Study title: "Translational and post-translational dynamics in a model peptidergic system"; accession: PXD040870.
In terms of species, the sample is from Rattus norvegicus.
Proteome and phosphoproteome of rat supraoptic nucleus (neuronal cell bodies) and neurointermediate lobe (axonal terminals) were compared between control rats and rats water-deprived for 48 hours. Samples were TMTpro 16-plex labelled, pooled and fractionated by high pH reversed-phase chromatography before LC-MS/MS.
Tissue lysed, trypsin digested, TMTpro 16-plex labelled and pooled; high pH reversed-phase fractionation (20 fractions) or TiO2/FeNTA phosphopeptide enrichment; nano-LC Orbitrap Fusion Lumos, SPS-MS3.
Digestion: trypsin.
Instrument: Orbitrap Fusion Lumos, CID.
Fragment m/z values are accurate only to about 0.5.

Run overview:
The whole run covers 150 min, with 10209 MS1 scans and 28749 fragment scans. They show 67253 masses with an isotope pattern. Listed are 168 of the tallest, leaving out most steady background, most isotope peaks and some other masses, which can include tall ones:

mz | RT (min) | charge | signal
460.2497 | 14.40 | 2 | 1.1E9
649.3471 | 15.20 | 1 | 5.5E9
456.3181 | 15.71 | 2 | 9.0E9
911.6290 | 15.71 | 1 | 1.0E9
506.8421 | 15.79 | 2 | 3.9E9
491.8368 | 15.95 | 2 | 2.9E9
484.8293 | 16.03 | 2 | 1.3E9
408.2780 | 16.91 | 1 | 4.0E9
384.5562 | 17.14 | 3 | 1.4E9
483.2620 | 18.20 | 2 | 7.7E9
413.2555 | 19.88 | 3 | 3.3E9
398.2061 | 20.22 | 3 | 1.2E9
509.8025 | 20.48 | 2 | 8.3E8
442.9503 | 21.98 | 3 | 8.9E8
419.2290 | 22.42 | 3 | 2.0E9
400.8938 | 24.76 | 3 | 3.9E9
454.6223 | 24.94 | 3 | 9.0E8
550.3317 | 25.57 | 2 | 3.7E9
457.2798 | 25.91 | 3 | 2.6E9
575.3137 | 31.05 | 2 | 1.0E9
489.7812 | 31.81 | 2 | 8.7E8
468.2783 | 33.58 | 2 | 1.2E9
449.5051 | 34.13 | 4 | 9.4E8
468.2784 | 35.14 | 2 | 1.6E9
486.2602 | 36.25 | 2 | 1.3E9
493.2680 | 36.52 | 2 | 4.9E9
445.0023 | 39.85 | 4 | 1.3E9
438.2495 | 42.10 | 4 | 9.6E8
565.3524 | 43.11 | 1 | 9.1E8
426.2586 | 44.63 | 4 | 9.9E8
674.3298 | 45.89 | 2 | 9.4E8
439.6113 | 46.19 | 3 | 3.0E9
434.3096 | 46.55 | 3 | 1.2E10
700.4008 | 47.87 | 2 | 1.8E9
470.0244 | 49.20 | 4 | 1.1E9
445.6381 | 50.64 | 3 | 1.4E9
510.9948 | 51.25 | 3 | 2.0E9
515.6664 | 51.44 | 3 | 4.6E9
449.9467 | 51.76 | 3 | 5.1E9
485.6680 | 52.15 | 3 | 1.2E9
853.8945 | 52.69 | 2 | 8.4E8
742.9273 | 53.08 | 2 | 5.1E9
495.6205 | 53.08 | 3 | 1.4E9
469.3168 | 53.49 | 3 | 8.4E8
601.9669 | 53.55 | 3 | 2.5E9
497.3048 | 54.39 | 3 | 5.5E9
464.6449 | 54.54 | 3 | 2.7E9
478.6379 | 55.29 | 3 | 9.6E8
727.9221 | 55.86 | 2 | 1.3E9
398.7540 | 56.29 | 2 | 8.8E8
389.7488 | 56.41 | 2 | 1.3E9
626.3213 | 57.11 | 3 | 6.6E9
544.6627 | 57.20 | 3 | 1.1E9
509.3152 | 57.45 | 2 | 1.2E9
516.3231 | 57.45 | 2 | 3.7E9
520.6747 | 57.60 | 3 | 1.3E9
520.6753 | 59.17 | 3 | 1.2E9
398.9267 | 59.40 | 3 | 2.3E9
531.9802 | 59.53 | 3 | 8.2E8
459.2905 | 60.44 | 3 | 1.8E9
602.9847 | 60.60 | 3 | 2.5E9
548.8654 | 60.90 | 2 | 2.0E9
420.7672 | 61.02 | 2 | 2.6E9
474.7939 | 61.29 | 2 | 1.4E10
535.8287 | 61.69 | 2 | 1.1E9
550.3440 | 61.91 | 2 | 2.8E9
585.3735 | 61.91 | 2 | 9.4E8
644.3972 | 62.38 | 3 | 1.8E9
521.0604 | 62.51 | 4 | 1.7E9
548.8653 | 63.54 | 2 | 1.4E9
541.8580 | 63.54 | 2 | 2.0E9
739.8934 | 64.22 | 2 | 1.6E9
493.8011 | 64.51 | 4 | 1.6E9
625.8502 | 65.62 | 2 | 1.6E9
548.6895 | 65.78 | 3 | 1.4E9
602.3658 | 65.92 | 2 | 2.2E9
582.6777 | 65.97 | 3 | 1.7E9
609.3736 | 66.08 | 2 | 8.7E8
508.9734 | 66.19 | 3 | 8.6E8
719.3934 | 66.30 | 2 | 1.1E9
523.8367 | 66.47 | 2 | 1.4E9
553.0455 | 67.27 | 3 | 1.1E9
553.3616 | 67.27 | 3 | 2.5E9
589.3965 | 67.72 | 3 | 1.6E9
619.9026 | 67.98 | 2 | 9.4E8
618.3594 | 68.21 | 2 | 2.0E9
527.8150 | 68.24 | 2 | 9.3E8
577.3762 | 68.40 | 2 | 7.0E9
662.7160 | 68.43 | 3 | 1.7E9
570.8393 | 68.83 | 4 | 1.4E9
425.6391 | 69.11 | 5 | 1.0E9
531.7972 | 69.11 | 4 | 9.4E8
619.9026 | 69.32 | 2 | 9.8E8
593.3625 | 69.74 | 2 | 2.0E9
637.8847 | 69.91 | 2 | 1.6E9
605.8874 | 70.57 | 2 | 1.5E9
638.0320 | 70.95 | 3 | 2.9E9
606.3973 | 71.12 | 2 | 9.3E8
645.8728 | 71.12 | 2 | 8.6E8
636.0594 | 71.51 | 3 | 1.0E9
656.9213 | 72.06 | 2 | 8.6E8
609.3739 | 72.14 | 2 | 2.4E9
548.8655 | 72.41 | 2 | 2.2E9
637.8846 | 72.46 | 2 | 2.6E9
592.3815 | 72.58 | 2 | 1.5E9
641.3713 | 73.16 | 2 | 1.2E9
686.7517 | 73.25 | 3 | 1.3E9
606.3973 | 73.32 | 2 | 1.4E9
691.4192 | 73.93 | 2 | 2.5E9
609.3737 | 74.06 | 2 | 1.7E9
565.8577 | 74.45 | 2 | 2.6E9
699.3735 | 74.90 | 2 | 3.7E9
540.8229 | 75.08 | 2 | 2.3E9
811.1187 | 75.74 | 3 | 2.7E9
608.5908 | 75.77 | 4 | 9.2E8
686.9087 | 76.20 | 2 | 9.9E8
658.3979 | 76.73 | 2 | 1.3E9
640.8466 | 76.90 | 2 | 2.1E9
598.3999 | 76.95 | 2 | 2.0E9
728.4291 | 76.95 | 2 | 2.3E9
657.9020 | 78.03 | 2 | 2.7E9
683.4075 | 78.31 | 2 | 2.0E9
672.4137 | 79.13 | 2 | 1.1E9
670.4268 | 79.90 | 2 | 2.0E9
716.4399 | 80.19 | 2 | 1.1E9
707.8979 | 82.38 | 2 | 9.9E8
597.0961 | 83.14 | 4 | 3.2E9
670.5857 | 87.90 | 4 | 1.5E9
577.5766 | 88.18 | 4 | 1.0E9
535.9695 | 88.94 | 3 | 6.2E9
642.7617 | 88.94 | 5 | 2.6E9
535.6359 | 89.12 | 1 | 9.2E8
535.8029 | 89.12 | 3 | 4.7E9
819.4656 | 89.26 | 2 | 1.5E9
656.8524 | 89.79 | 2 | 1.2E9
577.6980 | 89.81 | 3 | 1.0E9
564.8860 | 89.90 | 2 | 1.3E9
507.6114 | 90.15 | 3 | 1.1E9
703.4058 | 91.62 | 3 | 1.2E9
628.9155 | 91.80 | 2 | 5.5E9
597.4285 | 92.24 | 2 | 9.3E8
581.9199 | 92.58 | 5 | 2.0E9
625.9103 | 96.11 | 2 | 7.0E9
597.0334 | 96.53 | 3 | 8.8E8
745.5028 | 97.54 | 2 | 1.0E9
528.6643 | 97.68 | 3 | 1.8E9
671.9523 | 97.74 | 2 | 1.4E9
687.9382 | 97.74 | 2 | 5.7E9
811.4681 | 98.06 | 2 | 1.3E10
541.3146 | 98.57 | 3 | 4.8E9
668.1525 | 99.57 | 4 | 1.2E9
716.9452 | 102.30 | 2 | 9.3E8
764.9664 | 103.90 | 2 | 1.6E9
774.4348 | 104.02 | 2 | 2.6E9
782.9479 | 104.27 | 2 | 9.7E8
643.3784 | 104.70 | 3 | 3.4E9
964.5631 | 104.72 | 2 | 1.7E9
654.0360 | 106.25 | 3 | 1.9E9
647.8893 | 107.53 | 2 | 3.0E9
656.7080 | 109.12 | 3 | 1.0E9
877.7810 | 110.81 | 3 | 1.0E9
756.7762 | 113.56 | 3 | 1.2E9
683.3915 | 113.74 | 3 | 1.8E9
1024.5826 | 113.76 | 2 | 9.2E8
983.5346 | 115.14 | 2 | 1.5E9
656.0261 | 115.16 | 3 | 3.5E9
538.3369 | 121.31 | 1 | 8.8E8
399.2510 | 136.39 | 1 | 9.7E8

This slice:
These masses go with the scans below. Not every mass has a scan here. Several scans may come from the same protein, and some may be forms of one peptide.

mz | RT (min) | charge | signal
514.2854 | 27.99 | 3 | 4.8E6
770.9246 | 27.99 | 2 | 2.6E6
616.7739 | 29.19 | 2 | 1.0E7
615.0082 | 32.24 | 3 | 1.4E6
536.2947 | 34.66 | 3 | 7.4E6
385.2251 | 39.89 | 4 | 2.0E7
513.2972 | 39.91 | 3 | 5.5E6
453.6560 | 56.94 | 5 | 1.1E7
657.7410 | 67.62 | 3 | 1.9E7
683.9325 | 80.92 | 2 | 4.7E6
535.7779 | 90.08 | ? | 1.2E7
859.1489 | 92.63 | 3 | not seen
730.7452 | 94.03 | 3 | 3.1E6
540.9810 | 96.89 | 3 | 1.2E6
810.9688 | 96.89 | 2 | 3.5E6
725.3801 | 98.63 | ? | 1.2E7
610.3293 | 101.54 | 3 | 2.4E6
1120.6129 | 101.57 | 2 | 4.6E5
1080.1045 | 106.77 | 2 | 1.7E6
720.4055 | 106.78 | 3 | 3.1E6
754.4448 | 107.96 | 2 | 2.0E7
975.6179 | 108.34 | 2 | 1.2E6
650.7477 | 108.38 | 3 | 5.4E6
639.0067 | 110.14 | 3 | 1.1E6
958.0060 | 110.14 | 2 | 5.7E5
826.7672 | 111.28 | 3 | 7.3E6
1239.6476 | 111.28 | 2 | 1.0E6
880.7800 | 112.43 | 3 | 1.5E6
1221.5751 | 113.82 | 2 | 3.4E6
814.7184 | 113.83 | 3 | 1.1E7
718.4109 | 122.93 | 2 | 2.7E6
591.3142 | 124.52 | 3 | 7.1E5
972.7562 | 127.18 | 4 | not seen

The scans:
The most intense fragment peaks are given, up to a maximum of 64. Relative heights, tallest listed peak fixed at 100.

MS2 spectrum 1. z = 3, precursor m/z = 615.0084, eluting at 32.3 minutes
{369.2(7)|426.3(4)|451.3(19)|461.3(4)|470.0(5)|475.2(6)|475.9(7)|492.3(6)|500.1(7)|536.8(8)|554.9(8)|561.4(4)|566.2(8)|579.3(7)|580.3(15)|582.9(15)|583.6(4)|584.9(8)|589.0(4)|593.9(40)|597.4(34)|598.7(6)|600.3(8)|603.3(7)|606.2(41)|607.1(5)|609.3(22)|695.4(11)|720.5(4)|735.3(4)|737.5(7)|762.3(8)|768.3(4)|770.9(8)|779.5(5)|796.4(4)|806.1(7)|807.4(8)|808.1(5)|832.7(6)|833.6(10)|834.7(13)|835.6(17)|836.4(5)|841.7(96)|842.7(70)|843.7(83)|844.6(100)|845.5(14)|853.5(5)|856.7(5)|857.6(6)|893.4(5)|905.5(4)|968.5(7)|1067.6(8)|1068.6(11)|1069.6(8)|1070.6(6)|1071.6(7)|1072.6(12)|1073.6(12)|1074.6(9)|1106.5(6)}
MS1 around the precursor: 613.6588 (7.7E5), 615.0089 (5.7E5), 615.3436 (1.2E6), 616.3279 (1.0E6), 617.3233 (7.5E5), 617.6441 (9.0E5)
Best hit: [TMTpro]-K[TMTpro]NSGLNC[Carbamidomethyl]GTQR (very likely, 90%)
Protein: Nuclear transcription factor, X-box binding 1 (Nfx1, A0ABK0M1C8)
Marked peaks:
ion	m/z
y4	461.3
b5^2	554.9
parent-H2O^3	609.3
b8^2	720.5
y6	735.3
b1	737.5
b9^2	770.9
b2-H2O	833.6
b10^2 or b2-NH3	834.7
y8	905.5
y10	1106.5

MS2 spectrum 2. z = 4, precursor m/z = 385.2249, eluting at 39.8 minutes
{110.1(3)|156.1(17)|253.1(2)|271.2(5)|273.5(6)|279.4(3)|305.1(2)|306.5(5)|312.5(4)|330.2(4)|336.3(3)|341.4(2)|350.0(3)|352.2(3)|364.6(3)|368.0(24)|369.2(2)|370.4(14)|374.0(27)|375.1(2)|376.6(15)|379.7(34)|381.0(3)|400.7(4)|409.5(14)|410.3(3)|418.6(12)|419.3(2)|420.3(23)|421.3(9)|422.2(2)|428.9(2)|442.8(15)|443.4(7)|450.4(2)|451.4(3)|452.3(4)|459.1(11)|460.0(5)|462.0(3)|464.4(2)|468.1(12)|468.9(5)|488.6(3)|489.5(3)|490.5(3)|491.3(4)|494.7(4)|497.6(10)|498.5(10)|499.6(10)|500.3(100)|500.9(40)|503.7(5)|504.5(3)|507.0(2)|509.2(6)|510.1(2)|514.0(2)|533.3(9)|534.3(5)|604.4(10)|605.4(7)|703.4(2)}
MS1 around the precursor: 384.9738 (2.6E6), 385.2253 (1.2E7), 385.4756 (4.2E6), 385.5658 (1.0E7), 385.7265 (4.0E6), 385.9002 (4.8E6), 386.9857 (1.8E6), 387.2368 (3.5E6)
Best hit: [TMTpro]-DLAVHTAHTLR (very likely, 85%)
Protein: Alanyl-tRNA editing protein Aarsd1 (Aarsd1, Q5XI97)
Marked peaks:
ion	m/z
H immonium	110.1
y7^2	418.6
b1	420.3
b1 M+1	421.3
y8^2	468.1
b2	533.3
b3	604.4
b4	703.4

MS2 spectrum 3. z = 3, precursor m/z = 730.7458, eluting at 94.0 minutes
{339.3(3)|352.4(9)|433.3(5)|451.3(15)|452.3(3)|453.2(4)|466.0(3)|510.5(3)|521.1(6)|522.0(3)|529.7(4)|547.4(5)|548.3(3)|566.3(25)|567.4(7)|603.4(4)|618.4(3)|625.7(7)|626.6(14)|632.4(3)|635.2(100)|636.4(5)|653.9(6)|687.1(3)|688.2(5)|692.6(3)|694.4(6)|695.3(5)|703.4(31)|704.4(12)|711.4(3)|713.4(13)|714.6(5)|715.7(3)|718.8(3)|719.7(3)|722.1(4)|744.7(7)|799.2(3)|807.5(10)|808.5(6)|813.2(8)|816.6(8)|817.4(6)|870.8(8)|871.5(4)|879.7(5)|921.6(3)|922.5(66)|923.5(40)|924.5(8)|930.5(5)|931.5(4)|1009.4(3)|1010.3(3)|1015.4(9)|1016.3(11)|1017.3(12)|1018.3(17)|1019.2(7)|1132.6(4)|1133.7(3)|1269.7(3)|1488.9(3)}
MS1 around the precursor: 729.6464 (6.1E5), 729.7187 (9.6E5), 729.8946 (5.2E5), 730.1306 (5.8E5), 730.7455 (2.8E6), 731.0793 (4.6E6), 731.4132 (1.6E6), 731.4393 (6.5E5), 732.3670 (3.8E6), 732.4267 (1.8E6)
Best hit: [TMTpro]-QNFIDPLQNLHDK[TMTpro] (near certain, 99%)
Protein: Endophilin-A1 (Sh3gl2, O35179)
Marked peaks:
ion	m/z
y3^2	352.4
b1	433.3
y1	451.3
y1 M+1	452.3
y6^2	529.7
b2	547.4
y2	566.3
y2 M+1	567.4
y8-NH3^2	626.6
y8^2	635.2
y9^2	692.6
b3	694.4
y3	703.4
y3 M+1	704.4
b4	807.5
b4 M+1	808.5
b11^2	813.2
y4	816.6
b12^2 or y12-H2O^2	870.8
y12^2	879.7
b5	922.5
b5 M+1	923.5
y5	930.5
y5 M+1	931.5
b7	1132.6

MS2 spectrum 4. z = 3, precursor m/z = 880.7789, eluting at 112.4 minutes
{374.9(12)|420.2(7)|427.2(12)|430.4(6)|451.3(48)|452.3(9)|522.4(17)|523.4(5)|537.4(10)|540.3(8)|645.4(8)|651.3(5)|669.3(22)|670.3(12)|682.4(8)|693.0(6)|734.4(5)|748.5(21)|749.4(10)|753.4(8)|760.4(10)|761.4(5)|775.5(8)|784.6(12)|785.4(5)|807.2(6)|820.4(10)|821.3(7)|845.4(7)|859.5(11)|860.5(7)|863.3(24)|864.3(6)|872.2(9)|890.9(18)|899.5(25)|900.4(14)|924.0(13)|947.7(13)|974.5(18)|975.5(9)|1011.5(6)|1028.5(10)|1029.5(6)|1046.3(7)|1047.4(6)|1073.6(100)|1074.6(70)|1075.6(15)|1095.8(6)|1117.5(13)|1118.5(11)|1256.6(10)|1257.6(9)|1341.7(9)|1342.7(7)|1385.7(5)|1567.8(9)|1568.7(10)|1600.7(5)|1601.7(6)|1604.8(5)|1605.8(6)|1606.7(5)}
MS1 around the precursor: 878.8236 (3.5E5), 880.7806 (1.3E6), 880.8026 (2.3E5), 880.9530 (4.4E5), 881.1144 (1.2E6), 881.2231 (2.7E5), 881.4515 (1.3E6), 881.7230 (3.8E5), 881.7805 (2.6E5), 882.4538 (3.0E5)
Best hit: [TMTpro]-GPSVDVDVPDVDLEC[Trioxidation]PEAK[TMTpro] (very likely, 90%)
Protein: AHNAK nucleoprotein (Ahnak, A0ABK0LFP9)
Marked peaks:
ion	m/z
y4^2	374.9
y1	451.3
y1 M+1	452.3
y2	522.4
y2 M+1	523.4
b8^2	537.4
b4	645.4
y3	651.3
b11^2	693.0
y4	748.5
y4 M+1	749.4
b5	760.4
b5 M+1	761.4
y11-H2O^2	775.5
y11^2	784.6
b6	859.5
b6 M+1	860.5
y5	899.5
y5 M+1	900.4
b7	974.5
b7 M+1	975.5
y6-NH3	1011.5
y6	1028.5
y6 M+1	1029.5
b8	1073.6
b8 M+1	1074.6
b18^2	1095.8
y8	1256.6
y8 M+1	1257.6
y11	1567.8
y11 M+1	1568.7

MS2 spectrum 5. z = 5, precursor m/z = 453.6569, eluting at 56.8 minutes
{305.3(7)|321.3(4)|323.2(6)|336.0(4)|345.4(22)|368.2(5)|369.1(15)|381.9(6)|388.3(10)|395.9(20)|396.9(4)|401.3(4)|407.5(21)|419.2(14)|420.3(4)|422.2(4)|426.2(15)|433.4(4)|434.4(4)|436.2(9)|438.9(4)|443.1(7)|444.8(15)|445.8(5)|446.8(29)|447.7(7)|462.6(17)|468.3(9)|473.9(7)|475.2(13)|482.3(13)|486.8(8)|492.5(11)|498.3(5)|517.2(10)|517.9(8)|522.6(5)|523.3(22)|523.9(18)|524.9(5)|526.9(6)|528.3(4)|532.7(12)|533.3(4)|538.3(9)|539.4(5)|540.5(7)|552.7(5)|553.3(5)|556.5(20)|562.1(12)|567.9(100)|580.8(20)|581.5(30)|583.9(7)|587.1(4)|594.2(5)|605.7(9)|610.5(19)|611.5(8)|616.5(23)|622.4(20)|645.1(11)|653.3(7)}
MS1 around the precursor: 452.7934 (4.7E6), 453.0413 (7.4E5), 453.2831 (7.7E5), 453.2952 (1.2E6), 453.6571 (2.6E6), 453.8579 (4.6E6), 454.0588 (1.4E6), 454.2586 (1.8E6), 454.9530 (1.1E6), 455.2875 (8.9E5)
Best hit: [TMTpro]-NPHHWGADVRPEIK[TMTpro] (near certain, 99%)
Protein: Stearoyl-CoA desaturase 2 (Scd2, Q6P7B9)
Marked peaks:
ion	m/z
b4^2 or y4^2	395.9
b1	419.2
b1 M+1	420.3
y10^3 or b10^3	492.5
b12^3	567.9
y7^2	580.8
b8^2	610.5
y8^2	616.5
y9^2	645.1
b3	653.3

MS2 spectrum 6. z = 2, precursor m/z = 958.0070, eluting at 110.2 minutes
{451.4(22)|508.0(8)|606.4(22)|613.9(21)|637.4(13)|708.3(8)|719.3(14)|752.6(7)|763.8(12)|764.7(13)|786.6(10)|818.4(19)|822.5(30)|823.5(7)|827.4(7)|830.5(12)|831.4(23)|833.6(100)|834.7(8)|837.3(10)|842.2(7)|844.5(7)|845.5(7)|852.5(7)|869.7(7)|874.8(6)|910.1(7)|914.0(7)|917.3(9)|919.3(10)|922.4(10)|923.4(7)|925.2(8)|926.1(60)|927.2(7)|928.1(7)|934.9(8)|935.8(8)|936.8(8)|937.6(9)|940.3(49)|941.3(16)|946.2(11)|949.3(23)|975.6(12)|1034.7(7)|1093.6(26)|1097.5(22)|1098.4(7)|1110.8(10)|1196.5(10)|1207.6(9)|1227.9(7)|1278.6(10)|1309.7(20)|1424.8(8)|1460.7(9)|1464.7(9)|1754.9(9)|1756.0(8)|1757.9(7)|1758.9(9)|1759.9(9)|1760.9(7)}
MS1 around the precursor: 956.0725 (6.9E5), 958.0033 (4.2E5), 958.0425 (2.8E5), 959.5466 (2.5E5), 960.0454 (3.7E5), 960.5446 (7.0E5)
Best hit: [TMTpro]-WDLVC[Carbamidomethyl]DNAWK[TMTpro] (near certain, 99%)
Protein: Solute carrier family 22 member 23 (Slc22a23, Q9QZG1)
Marked peaks:
ion	m/z
y1	451.4
b2	606.4
y2	637.4
y3	708.3
b3	719.3
b4	818.4
y4	822.5
y4 M+1	823.5
y5	937.6
parent-H2O^2	949.3
b6	1093.6
y6	1097.5
y6 M+1	1098.4
y7	1196.5
b7	1207.6
b8	1278.6
y8	1309.7
y9	1424.8
b9	1464.7

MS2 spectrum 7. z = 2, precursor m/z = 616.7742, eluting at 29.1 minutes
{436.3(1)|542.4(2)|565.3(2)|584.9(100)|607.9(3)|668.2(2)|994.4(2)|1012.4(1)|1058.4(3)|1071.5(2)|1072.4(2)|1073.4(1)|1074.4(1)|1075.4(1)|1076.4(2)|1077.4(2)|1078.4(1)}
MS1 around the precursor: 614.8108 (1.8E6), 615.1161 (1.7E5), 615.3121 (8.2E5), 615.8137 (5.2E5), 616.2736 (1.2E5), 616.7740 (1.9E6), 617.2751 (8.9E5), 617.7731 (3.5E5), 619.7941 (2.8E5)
Best hit: [TMTpro]-MEAC[Carbamidomethyl]M[Oxidation]DR (very likely, 90%)
Protein: Guanine nucleotide-binding protein subunit gamma (Gng4, A0A8I6AF64)
Marked peaks:
ion	m/z
b2	565.3
parent-H2O^2	607.9
b6	1058.4

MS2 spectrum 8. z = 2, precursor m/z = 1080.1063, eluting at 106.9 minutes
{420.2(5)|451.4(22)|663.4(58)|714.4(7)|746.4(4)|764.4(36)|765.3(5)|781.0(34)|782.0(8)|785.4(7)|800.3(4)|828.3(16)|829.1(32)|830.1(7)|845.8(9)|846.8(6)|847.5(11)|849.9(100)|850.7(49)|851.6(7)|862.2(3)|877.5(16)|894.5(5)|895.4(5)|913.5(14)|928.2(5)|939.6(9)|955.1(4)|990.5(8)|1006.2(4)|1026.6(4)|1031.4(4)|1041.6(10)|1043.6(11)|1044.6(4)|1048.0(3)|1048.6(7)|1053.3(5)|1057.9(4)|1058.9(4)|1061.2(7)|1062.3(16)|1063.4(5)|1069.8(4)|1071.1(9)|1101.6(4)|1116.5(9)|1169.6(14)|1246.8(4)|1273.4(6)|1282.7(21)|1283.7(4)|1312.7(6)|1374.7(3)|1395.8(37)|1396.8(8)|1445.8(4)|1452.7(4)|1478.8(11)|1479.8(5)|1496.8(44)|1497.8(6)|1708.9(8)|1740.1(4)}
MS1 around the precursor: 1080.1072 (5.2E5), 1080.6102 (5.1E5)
Best hit: [TMTpro]-DFFAQQQLLTPDK[TMTpro] (near certain, 99%)
Protein: Cytosolic iron-sulfur assembly component 3 (Ciao3, Q5BK18)
Marked peaks:
ion	m/z
b1	420.2
y1	451.4
y3	663.4
b3	714.4
y4-H2O	746.4
y4	764.4
y4 M+1	765.3
b4	785.4
y5	877.5
b5-H2O	895.4
b5	913.5
y6	990.5
b6	1041.6
parent-H2O^2	1071.1
y7-NH3	1101.6
b7	1169.6
y8	1246.8
b8	1282.7
b8 M+1	1283.7
y9	1374.7
b9	1395.8
b9 M+1	1396.8
y10	1445.8
b10-H2O	1478.8
b10	1496.8
b10 M+1	1497.8
b12	1708.9
y12	1740.1

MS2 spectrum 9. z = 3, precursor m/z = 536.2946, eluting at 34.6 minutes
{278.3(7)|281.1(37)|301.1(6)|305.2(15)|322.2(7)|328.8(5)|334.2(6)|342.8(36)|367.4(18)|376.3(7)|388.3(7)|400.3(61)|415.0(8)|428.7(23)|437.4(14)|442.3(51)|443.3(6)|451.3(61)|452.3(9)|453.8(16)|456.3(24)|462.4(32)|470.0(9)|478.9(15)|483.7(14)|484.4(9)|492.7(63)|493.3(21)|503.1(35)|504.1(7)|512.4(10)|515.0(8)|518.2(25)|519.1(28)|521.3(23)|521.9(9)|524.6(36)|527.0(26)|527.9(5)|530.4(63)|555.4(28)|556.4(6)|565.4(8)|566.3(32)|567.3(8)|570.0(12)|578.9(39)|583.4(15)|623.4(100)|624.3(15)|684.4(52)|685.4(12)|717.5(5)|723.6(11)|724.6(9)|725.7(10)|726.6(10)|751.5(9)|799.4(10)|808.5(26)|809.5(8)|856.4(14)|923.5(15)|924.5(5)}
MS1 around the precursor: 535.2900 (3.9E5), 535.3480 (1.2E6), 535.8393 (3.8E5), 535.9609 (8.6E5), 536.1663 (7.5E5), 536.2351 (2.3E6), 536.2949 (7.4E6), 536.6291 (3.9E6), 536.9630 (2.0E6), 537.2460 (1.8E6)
Best hit: [TMTpro]-HIEN[Deamidated]GQGDK[TMTpro] (near certain, 99%)
Protein: Acyl-CoA synthetase short-chain family member 3, mitochondrial (Acss3, A0A0G2K047)
Marked peaks:
ion	m/z
b2^2	278.3
b3^2	342.8
y4-H2O^2	367.4
y4^2	376.3
b4^2	400.3
b5^2	428.7
b1	442.3
b1 M+1	443.3
y1	451.3
y1 M+1	452.3
y6^2	462.4
b6^2	492.7
b7-H2O^2	512.4
b7^2	521.3
y7^2	527.0
parent-H2O^3	530.4
b2	555.4
b2 M+1	556.4
y2	566.3
y2 M+1	567.3
b8^2	578.9
y8^2	583.4
y3	623.4
y3 M+1	624.3
b3	684.4
b3 M+1	685.4
y4	751.5
b4	799.4
y5	808.5
y5 M+1	809.5
b5	856.4
y6	923.5
y6 M+1	924.5

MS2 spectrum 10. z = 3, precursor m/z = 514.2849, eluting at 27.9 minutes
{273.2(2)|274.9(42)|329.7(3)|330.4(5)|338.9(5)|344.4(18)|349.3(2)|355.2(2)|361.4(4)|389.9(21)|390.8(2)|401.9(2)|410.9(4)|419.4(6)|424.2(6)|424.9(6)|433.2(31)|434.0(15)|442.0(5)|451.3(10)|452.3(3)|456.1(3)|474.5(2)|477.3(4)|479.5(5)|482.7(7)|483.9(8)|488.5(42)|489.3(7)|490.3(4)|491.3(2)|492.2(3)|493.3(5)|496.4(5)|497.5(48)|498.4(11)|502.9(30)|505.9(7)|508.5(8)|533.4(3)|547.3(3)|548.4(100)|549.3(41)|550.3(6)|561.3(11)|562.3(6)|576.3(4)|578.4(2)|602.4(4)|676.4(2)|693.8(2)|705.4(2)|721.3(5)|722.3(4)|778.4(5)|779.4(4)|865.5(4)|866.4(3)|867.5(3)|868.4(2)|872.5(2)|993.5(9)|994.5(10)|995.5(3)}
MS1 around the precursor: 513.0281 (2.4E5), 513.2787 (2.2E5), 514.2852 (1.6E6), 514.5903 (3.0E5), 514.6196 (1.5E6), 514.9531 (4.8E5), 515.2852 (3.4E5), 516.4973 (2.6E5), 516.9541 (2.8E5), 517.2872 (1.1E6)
Best hit: [TMTpro]-QQC[Carbamidomethyl]GSQPK[TMTpro] (near certain, 99%)
Protein: Diacylglycerol kinase (Dgke, A0A096UWG9)
Marked peaks:
ion	m/z
y2^2	274.9
b4^2	389.9
y5^2	410.9
b5^2 or b1	433.2
y1	451.3
y1 M+1	452.3
b6-H2O^2	488.5
b6^2	497.5
a2	533.4
y2	548.4
y2 M+1	549.3
b2	561.3
b2 M+1	562.3
y3	676.4
b3	721.3
b4	778.4
b5	865.5
b5 M+1	866.4
b6	993.5

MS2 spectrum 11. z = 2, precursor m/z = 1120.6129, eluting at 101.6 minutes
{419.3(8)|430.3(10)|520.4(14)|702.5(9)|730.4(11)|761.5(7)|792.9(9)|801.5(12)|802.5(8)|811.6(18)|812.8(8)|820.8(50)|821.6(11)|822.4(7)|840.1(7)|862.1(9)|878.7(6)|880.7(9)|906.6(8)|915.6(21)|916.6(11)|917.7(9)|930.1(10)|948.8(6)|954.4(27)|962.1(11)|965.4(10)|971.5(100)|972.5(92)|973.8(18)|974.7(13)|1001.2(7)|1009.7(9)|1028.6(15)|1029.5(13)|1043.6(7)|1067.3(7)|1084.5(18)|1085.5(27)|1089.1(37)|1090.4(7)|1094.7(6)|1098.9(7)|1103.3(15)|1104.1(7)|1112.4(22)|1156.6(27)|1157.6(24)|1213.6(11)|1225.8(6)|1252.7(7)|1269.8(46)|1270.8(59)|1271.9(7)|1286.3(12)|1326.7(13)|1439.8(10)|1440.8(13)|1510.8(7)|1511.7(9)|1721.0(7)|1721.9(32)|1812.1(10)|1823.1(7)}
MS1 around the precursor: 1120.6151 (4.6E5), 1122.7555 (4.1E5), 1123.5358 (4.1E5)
Best hit: [TMTpro]-NTPLANLQIPNC[Carbamidomethyl]GLPSAR (near certain, 99%)
Protein: Isoform T1 of BDNF/NT-3 growth factors receptor (Ntrk2, Q63604-2) (or a close relative)
Marked peaks:
ion	m/z
b1	419.3
y4	430.3
b2	520.4
a4	702.5
b4	730.4
b5	801.5
b5 M+1	802.5
b6	915.6
b6 M+1	916.6
y9-NH3	954.4
y9	971.5
b7	1028.6
y10	1084.5
b8	1156.6
b8 M+1	1157.6
b9-NH3	1252.7
b9	1269.8
y13	1439.8
y14	1510.8
y16	1721.0

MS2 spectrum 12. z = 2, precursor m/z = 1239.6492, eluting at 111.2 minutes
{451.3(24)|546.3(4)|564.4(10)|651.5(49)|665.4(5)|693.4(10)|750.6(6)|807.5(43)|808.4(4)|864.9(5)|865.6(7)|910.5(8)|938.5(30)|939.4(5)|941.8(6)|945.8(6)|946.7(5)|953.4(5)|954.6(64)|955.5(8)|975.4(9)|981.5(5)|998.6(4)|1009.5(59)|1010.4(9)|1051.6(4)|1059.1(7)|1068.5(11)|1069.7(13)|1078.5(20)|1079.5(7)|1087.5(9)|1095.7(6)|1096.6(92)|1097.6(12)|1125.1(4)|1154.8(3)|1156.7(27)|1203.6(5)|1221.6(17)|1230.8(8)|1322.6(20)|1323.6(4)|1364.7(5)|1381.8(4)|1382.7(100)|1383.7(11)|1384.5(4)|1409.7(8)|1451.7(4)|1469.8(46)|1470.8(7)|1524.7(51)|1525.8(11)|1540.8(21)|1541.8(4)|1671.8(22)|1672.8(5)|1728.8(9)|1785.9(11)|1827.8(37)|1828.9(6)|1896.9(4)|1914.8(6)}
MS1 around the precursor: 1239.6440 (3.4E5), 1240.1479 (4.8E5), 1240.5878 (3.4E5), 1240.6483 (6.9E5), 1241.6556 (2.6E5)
Best hit: [TMTpro]-GPSFNMASPESDFGVSLK[TMTpro] (near certain, 99%)
Protein: AHNAK nucleoprotein (Ahnak, A0ABK0LFP9)
Marked peaks:
ion	m/z
y1	451.3
b3	546.3
y2	564.4
y3	651.5
a4	665.4
b4	693.4
y4	750.6
b5 or y5	807.5
a6	910.5
b6	938.5
b6 M+1	939.4
y6	954.6
y6 M+1	955.5
a7	981.5
b7	1009.5
b7 M+1	1010.4
y7-H2O	1051.6
y17^2	1059.1
a8	1068.5
y7	1069.7
b8-H2O	1078.5
b8	1096.6
b8 M+1	1097.6
y8	1156.7
parent-H2O^2	1230.8
b10	1322.6
b10 M+1	1323.6
y10-H2O	1364.7
y10	1382.7
y10 M+1	1383.7
b11	1409.7
y11-H2O	1451.7
y11	1469.8
y11 M+1	1470.8
b12	1524.7
b12 M+1	1525.8
y12	1540.8
y12 M+1	1541.8
b13 or y13	1671.8
b14	1728.8
y14	1785.9
b15	1827.8
b15 M+1	1828.9
b16-H2O	1896.9
b16	1914.8

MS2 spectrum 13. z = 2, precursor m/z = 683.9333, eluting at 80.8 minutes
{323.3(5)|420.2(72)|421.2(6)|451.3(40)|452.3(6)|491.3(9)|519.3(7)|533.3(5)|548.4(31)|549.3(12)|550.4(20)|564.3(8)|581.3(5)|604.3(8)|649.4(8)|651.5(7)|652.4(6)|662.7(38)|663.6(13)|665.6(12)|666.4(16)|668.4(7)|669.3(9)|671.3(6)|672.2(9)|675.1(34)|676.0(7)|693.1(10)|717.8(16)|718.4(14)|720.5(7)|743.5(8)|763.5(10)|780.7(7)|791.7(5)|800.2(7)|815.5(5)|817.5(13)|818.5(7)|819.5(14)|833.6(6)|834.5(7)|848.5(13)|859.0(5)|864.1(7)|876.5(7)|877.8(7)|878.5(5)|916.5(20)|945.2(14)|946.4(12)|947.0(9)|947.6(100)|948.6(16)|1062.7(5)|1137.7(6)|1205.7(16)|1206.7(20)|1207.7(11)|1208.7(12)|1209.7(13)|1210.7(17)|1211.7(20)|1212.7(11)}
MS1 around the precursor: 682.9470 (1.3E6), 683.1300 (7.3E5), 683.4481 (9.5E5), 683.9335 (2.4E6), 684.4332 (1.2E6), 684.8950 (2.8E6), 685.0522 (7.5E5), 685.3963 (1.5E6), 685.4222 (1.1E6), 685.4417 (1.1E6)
Best hit: no confident match

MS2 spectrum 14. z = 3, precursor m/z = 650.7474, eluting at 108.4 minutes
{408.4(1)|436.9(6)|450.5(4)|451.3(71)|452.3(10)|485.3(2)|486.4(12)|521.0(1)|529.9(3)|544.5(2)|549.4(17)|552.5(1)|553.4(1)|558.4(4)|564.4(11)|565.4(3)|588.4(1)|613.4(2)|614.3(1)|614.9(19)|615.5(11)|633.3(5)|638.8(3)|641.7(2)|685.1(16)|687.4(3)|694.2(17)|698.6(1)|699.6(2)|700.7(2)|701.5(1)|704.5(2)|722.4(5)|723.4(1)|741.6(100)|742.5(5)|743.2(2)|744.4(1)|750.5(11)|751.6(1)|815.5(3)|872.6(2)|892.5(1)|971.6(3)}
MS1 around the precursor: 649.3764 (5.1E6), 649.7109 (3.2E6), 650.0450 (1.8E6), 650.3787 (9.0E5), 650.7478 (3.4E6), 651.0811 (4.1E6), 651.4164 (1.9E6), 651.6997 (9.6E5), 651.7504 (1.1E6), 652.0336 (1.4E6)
Best hit: [TMTpro]-VAIVGAGVSGLASIK[TMTpro] (near certain, 99%)
Protein: Flavin-containing monooxygenase 1 (Fmo1, P36365)
Marked peaks:
ion	m/z
b7^2	436.9
y1	451.3
y1 M+1	452.3
b8^2	486.4
b9^2	529.9
b10-H2O^2	549.4
b10^2	558.4
y2	564.4
y2 M+1	565.4
b11^2	614.9
b13-H2O^2	685.1
b4	687.4
b13^2	694.2
y4-H2O	704.5
y4	722.4
y4 M+1	723.4
b14-H2O^2	741.6
b14^2	750.5
b6	815.5
b7	872.6
b8	971.6

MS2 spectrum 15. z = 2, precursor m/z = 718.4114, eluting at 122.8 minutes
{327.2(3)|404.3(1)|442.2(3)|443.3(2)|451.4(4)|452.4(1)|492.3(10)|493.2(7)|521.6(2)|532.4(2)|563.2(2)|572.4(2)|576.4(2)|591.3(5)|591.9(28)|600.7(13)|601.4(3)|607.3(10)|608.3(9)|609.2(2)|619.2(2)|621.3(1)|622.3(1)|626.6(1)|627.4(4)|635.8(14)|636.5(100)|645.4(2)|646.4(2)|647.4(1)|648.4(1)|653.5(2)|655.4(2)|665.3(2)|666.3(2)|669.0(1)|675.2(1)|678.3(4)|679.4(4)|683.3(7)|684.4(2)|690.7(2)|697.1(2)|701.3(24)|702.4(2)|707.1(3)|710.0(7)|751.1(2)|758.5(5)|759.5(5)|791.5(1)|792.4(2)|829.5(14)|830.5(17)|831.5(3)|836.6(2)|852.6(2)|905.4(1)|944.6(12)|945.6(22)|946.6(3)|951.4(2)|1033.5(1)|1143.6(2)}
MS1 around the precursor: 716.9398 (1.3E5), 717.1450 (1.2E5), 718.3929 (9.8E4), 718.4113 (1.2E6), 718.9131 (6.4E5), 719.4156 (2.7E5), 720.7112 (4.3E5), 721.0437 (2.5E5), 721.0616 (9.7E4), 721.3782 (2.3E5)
Best hit: [TMTpro]-VQLLADPTGAF (very likely, 85%)
Protein: Peroxiredoxin-5, mitochondrial (Prdx5, Q9R063)
Marked peaks:
ion	m/z
y5	492.3
y6	607.3
b3-H2O	627.4
b3	645.4
y7	678.3
b4	758.5
b5	829.5
b6	944.6

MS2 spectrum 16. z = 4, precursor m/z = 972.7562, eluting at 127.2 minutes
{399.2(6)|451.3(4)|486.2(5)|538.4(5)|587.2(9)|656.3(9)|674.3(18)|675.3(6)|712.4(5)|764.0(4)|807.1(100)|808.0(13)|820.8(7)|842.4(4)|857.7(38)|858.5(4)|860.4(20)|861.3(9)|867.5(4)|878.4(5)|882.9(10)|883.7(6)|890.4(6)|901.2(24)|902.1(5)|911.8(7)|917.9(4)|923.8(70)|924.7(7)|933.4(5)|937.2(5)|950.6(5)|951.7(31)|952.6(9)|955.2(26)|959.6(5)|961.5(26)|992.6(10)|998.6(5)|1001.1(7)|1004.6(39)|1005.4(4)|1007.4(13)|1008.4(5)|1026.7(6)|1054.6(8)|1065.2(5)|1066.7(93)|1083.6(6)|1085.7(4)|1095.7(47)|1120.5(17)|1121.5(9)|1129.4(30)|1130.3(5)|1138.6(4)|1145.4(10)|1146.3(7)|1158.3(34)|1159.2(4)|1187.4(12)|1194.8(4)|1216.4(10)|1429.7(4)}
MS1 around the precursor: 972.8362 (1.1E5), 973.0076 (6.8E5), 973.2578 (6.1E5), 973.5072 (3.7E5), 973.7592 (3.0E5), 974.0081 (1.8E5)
Best hit: [Acetyl]-AESSSTSWELPLVAVC[Carbamidomethyl]QVTSTPNK[TMTpro]QENFK[TMTpro] (near certain, 99%)
Protein: Deaminated glutathione amidase (Nit1, Q7TQ94)
Marked peaks:
ion	m/z
b4-H2O	399.2
y1	451.3
b5-H2O	486.2
b6-H2O	587.2
b7-H2O	674.3
b7-H2O M+1	675.3
y3	712.4
y8^2	807.1
y9^2	857.7
b8-H2O	860.4
b8-H2O M+1	861.3
b8	878.4
y10^2	901.2
y19^3	923.8
y11^2	951.7
y20^3	961.5
y12^2	1001.1
y21^3	1004.6
b9	1007.4
b9 M+1	1008.4
y13^2	1065.2
y22^3	1066.7
y23^3	1095.7
b10	1120.5
b10 M+1	1121.5
y24^3 or b21-H2O^2	1129.4
b21^2	1138.6
y14^2	1145.4
y25^3	1158.3
b22^2 or y26^3	1187.4
y15^2	1194.8
y27^3	1216.4
b13	1429.7

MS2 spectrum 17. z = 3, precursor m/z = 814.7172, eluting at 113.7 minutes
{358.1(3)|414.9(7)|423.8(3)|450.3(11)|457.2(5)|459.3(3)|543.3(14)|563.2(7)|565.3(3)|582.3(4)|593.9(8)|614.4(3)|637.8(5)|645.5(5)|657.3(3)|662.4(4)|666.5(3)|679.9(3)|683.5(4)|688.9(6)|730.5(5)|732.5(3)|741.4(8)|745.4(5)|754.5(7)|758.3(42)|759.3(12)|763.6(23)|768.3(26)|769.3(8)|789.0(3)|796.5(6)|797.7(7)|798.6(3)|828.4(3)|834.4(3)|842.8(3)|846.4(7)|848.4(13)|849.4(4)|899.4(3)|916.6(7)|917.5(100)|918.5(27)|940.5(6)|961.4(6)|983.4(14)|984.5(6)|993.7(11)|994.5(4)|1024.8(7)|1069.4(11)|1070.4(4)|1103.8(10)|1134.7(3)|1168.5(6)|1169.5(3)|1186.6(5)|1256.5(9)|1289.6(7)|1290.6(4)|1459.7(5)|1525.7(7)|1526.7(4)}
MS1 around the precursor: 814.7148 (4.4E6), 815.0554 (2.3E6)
Best hit: [TMTpro]-ELGDDC[Carbamidomethyl]N[Deamidated]FGPALGEVGEAMR (very likely, 85%)
Protein: Endophilin-A1 (Sh3gl2, O35179)
Marked peaks:
ion	m/z
y5	563.2
y11^2	565.3
y12^2	593.9
y6	662.4
b11^2	741.4
b5	834.4
y8	848.4
y8 M+1	849.4
y9	961.4
b18^2	1069.4
b19^2	1134.7
y12	1186.6
b8	1256.5

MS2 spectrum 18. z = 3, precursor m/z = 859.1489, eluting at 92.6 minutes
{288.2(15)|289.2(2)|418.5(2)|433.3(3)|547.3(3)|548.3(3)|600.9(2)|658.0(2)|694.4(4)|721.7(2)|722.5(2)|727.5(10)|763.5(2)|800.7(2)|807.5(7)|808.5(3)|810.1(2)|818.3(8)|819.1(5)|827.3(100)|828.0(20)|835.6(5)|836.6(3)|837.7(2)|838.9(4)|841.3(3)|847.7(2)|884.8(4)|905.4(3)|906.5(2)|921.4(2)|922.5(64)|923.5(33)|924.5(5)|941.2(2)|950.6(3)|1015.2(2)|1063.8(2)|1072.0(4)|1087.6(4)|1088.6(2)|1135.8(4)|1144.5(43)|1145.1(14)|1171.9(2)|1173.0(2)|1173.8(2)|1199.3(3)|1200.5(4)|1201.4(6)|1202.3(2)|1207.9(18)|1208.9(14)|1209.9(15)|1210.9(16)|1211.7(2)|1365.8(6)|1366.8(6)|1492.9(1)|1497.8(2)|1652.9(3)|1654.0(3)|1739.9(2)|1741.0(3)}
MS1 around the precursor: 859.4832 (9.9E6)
Best hit: [TMTpro]-QNFIDPLQNLHDK[TMTpro]DLR as its M+1 isotope (likely, 80%) / [TMTpro]-QNFIDPLQN[Deamidated]LHDK[TMTpro]DLR (long shot, 10%) / [TMTpro]-QNFIDPLQ[Deamidated]NLHDK[TMTpro]DLR (long shot, 5%)
The 1 Da shift has two readings: isotope or deamidation.
Protein: Endophilin-A1 (Sh3gl2, O35179)
Marked peaks for the first candidate:
ion	m/z
y2	288.2
y4^2	418.5
b1	433.3
b2	547.3
y7^2	600.9
y8^2	658.0
b3	694.4
b4	807.5
b4 M+1	808.5
y11-H2O^2	818.3
y11^2	827.3
y4	835.6
y4 M+1	836.6
y12^2	884.8
b5-NH3	905.4
b5-NH3 M+1	906.5
b5	922.5
b5 M+1	923.5
y13^2	941.2
y5	950.6
y6	1087.6
y6 M+1	1088.6
b14^2	1144.5
y11	1652.9
y11 M+1	1654.0
b12	1739.9

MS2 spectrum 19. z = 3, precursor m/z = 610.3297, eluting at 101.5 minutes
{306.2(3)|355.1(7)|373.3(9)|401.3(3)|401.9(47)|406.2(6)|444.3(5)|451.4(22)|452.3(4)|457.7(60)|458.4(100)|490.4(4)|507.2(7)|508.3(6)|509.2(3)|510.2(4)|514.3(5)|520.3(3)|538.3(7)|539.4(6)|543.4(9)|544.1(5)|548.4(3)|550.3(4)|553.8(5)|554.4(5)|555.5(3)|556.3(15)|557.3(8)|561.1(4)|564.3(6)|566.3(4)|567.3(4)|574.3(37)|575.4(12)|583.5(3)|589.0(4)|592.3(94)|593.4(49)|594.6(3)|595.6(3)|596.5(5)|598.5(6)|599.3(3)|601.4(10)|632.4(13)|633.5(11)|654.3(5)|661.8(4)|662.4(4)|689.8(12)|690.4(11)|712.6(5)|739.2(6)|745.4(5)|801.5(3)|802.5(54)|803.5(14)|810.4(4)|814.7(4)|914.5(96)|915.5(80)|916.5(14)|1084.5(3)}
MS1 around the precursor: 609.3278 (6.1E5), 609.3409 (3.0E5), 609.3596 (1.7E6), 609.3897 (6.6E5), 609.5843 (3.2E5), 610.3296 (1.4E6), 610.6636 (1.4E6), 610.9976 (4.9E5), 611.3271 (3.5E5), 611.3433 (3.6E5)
Best hit: [TMTpro]-QGAALGIPYFTAC[Carbamidomethyl]R (near certain, 99%)
Protein: Quinone oxidoreductase (Cryz, Q6AYT0)
Marked peaks:
ion	m/z
b5^2	373.3
b6^2	401.9
y3	406.2
y7^2	457.7
b7^2	458.4
b2	490.4
y4	507.2
y8^2	514.3
b4	632.4
y5	654.3
y13-H2O^2	689.8
b5	745.4
b6	802.5
b6 M+1	803.5
y7	914.5
y9	1084.5

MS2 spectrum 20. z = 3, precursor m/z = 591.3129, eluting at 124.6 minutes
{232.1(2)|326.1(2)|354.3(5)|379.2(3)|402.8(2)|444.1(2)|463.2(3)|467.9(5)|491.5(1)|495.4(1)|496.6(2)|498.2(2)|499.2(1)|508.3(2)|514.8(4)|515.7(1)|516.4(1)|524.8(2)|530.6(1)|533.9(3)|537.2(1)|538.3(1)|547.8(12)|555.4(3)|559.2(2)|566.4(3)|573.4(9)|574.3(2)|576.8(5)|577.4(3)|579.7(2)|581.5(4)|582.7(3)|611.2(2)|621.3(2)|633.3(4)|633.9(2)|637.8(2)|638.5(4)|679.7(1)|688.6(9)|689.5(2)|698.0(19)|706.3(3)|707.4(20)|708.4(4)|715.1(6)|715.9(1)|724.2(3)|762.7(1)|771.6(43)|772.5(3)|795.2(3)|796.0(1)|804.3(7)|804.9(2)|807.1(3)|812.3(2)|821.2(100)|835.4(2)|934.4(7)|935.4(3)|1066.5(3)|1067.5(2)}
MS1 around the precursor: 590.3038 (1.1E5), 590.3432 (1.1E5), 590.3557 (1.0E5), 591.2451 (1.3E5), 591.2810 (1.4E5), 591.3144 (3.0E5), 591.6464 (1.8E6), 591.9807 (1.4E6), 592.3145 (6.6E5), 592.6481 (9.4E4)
Best hit: [TMTpro]-ALDVGSGSGILTAC[Carbamidomethyl]F (very likely, 85%)
Protein: Protein-L-isoaspartate(D-aspartate) O-methyltransferase (Pcmt1, P22062)
Marked peaks:
ion	m/z
y2	326.1
y3-H2O	379.2
y4	498.2
b9^2	524.8
b10^2	581.5
b11^2	637.8
b12^2	688.6
y6-NH3	707.4
y6-NH3 M+1	708.4

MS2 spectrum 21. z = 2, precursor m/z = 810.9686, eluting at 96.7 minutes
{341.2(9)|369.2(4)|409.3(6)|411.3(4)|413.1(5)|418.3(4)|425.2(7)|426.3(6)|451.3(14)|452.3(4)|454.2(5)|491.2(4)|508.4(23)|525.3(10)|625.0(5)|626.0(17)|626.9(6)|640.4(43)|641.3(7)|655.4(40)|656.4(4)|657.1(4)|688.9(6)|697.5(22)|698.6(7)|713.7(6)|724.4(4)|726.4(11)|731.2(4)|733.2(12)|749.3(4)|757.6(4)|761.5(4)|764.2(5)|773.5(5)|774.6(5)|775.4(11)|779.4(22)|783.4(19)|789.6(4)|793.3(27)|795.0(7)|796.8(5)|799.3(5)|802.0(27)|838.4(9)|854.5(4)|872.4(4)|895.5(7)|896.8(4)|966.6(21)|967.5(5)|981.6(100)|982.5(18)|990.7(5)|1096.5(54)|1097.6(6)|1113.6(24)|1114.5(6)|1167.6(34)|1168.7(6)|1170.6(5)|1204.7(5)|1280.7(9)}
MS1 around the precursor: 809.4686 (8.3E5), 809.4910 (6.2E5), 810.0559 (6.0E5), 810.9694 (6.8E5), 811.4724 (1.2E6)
Best hit: VQLLADPTGAFGK[TMTpro] (near certain, 99%)
Protein: Peroxiredoxin-5, mitochondrial (Prdx5, Q9R063)
Marked peaks:
ion	m/z
b3	341.2
y1	451.3
y1 M+1	452.3
b4	454.2
y2	508.4
b5	525.3
b6	640.4
b6 M+1	641.3
y3	655.4
y3 M+1	656.4
y11^2	697.5
y4	726.4
y12^2	761.5
y5	783.4
parent-H2O^2	802.0
b8	838.4
b9	895.5
b10	966.6
b10 M+1	967.5
y7	981.6
y7 M+1	982.5
y8	1096.5
y8 M+1	1097.6
b11	1113.6
b11 M+1	1114.5
y9	1167.6
y9 M+1	1168.7
b12	1170.6
y10	1280.7

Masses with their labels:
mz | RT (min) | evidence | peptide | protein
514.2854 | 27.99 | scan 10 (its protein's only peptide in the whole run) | [TMTpro]-QQC[Carbamidomethyl]GSQPK[TMTpro] | Dgke (rests on one peptide)
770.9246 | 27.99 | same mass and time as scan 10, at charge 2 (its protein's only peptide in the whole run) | [TMTpro]-QQC[Carbamidomethyl]GSQPK[TMTpro] | Dgke (rests on one peptide)
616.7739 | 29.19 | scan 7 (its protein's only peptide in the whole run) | [TMTpro]-MEAC[Carbamidomethyl]M[Oxidation]DR | Gng4 (rests on one peptide)
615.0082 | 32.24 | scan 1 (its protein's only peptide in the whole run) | [TMTpro]-K[TMTpro]NSGLNC[Carbamidomethyl]GTQR | Nfx1 (rests on one peptide)
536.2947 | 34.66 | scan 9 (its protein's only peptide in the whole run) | [TMTpro]-HIEN[Deamidated]GQGDK[TMTpro] | Acss3 (rests on one peptide)
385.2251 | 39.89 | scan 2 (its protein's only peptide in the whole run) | [TMTpro]-DLAVHTAHTLR | Aarsd1 (rests on one peptide)
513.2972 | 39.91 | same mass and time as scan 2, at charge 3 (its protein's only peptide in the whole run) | [TMTpro]-DLAVHTAHTLR | Aarsd1 (rests on one peptide)
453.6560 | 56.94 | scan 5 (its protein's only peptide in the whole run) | [TMTpro]-NPHHWGADVRPEIK[TMTpro] | Scd2 (rests on one peptide)
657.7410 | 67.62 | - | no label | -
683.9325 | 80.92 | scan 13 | no label | -
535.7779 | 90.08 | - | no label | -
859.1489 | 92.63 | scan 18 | [TMTpro]-QNFIDPLQNLHDK[TMTpro]DLR as its M+1 isotope (uncertain) | Sh3gl2
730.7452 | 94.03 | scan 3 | [TMTpro]-QNFIDPLQNLHDK[TMTpro] | Sh3gl2
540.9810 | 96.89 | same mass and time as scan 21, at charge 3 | VQLLADPTGAFGK[TMTpro] | Prdx5
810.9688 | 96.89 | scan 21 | VQLLADPTGAFGK[TMTpro] | Prdx5
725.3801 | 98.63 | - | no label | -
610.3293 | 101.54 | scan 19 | [TMTpro]-QGAALGIPYFTAC[Carbamidomethyl]R | Cryz
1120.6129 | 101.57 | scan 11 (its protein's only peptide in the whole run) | [TMTpro]-NTPLANLQIPNC[Carbamidomethyl]GLPSAR | Ntrk2 (or a close relative) (rests on one peptide)
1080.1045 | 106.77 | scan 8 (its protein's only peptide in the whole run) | [TMTpro]-DFFAQQQLLTPDK[TMTpro] | Ciao3 (rests on one peptide)
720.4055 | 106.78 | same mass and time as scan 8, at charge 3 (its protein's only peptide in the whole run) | [TMTpro]-DFFAQQQLLTPDK[TMTpro] | Ciao3 (rests on one peptide)
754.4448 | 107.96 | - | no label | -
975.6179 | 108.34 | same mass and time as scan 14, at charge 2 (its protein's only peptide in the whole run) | [TMTpro]-VAIVGAGVSGLASIK[TMTpro] | Fmo1 (rests on one peptide)
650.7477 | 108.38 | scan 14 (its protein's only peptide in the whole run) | [TMTpro]-VAIVGAGVSGLASIK[TMTpro] | Fmo1 (rests on one peptide)
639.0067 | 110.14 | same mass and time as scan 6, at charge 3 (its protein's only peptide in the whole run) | [TMTpro]-WDLVC[Carbamidomethyl]DNAWK[TMTpro] | Slc22a23 (rests on one peptide)
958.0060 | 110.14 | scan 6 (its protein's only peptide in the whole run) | [TMTpro]-WDLVC[Carbamidomethyl]DNAWK[TMTpro] | Slc22a23 (rests on one peptide)
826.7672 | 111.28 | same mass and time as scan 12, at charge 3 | [TMTpro]-GPSFNMASPESDFGVSLK[TMTpro] | Ahnak
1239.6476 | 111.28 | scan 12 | [TMTpro]-GPSFNMASPESDFGVSLK[TMTpro] | Ahnak
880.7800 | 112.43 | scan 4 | [TMTpro]-GPSVDVDVPDVDLEC[Trioxidation]PEAK[TMTpro] | Ahnak
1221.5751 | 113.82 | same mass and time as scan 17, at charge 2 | [TMTpro]-ELGDDC[Carbamidomethyl]N[Deamidated]FGPALGEVGEAMR | Sh3gl2
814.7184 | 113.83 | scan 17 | [TMTpro]-ELGDDC[Carbamidomethyl]N[Deamidated]FGPALGEVGEAMR | Sh3gl2
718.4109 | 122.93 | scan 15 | [TMTpro]-VQLLADPTGAF | Prdx5
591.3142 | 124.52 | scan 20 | [TMTpro]-ALDVGSGSGILTAC[Carbamidomethyl]F | Pcmt1
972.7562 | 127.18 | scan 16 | [Acetyl]-AESSSTSWELPLVAVC[Carbamidomethyl]QVTSTPNK[TMTpro]QENFK[TMTpro] | Nit1

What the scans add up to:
- Scans 3, 17 and 18: 3 peptides of Endophilin-A1 (Sh3gl2, O35179). These scans cover residues 103-122 and 137-152 of its 352 residues.
- Scans 4 and 12: 2 peptides of AHNAK nucleoprotein (Ahnak, A0ABK0LFP9). These scans cover residues 2028-2046 and 5340-5357 of its 5678 residues.
- Scans 15 and 21: 2 peptides of Peroxiredoxin-5, mitochondrial (Prdx5, Q9R063). These scans cover residues 146-158 of its 213 residues.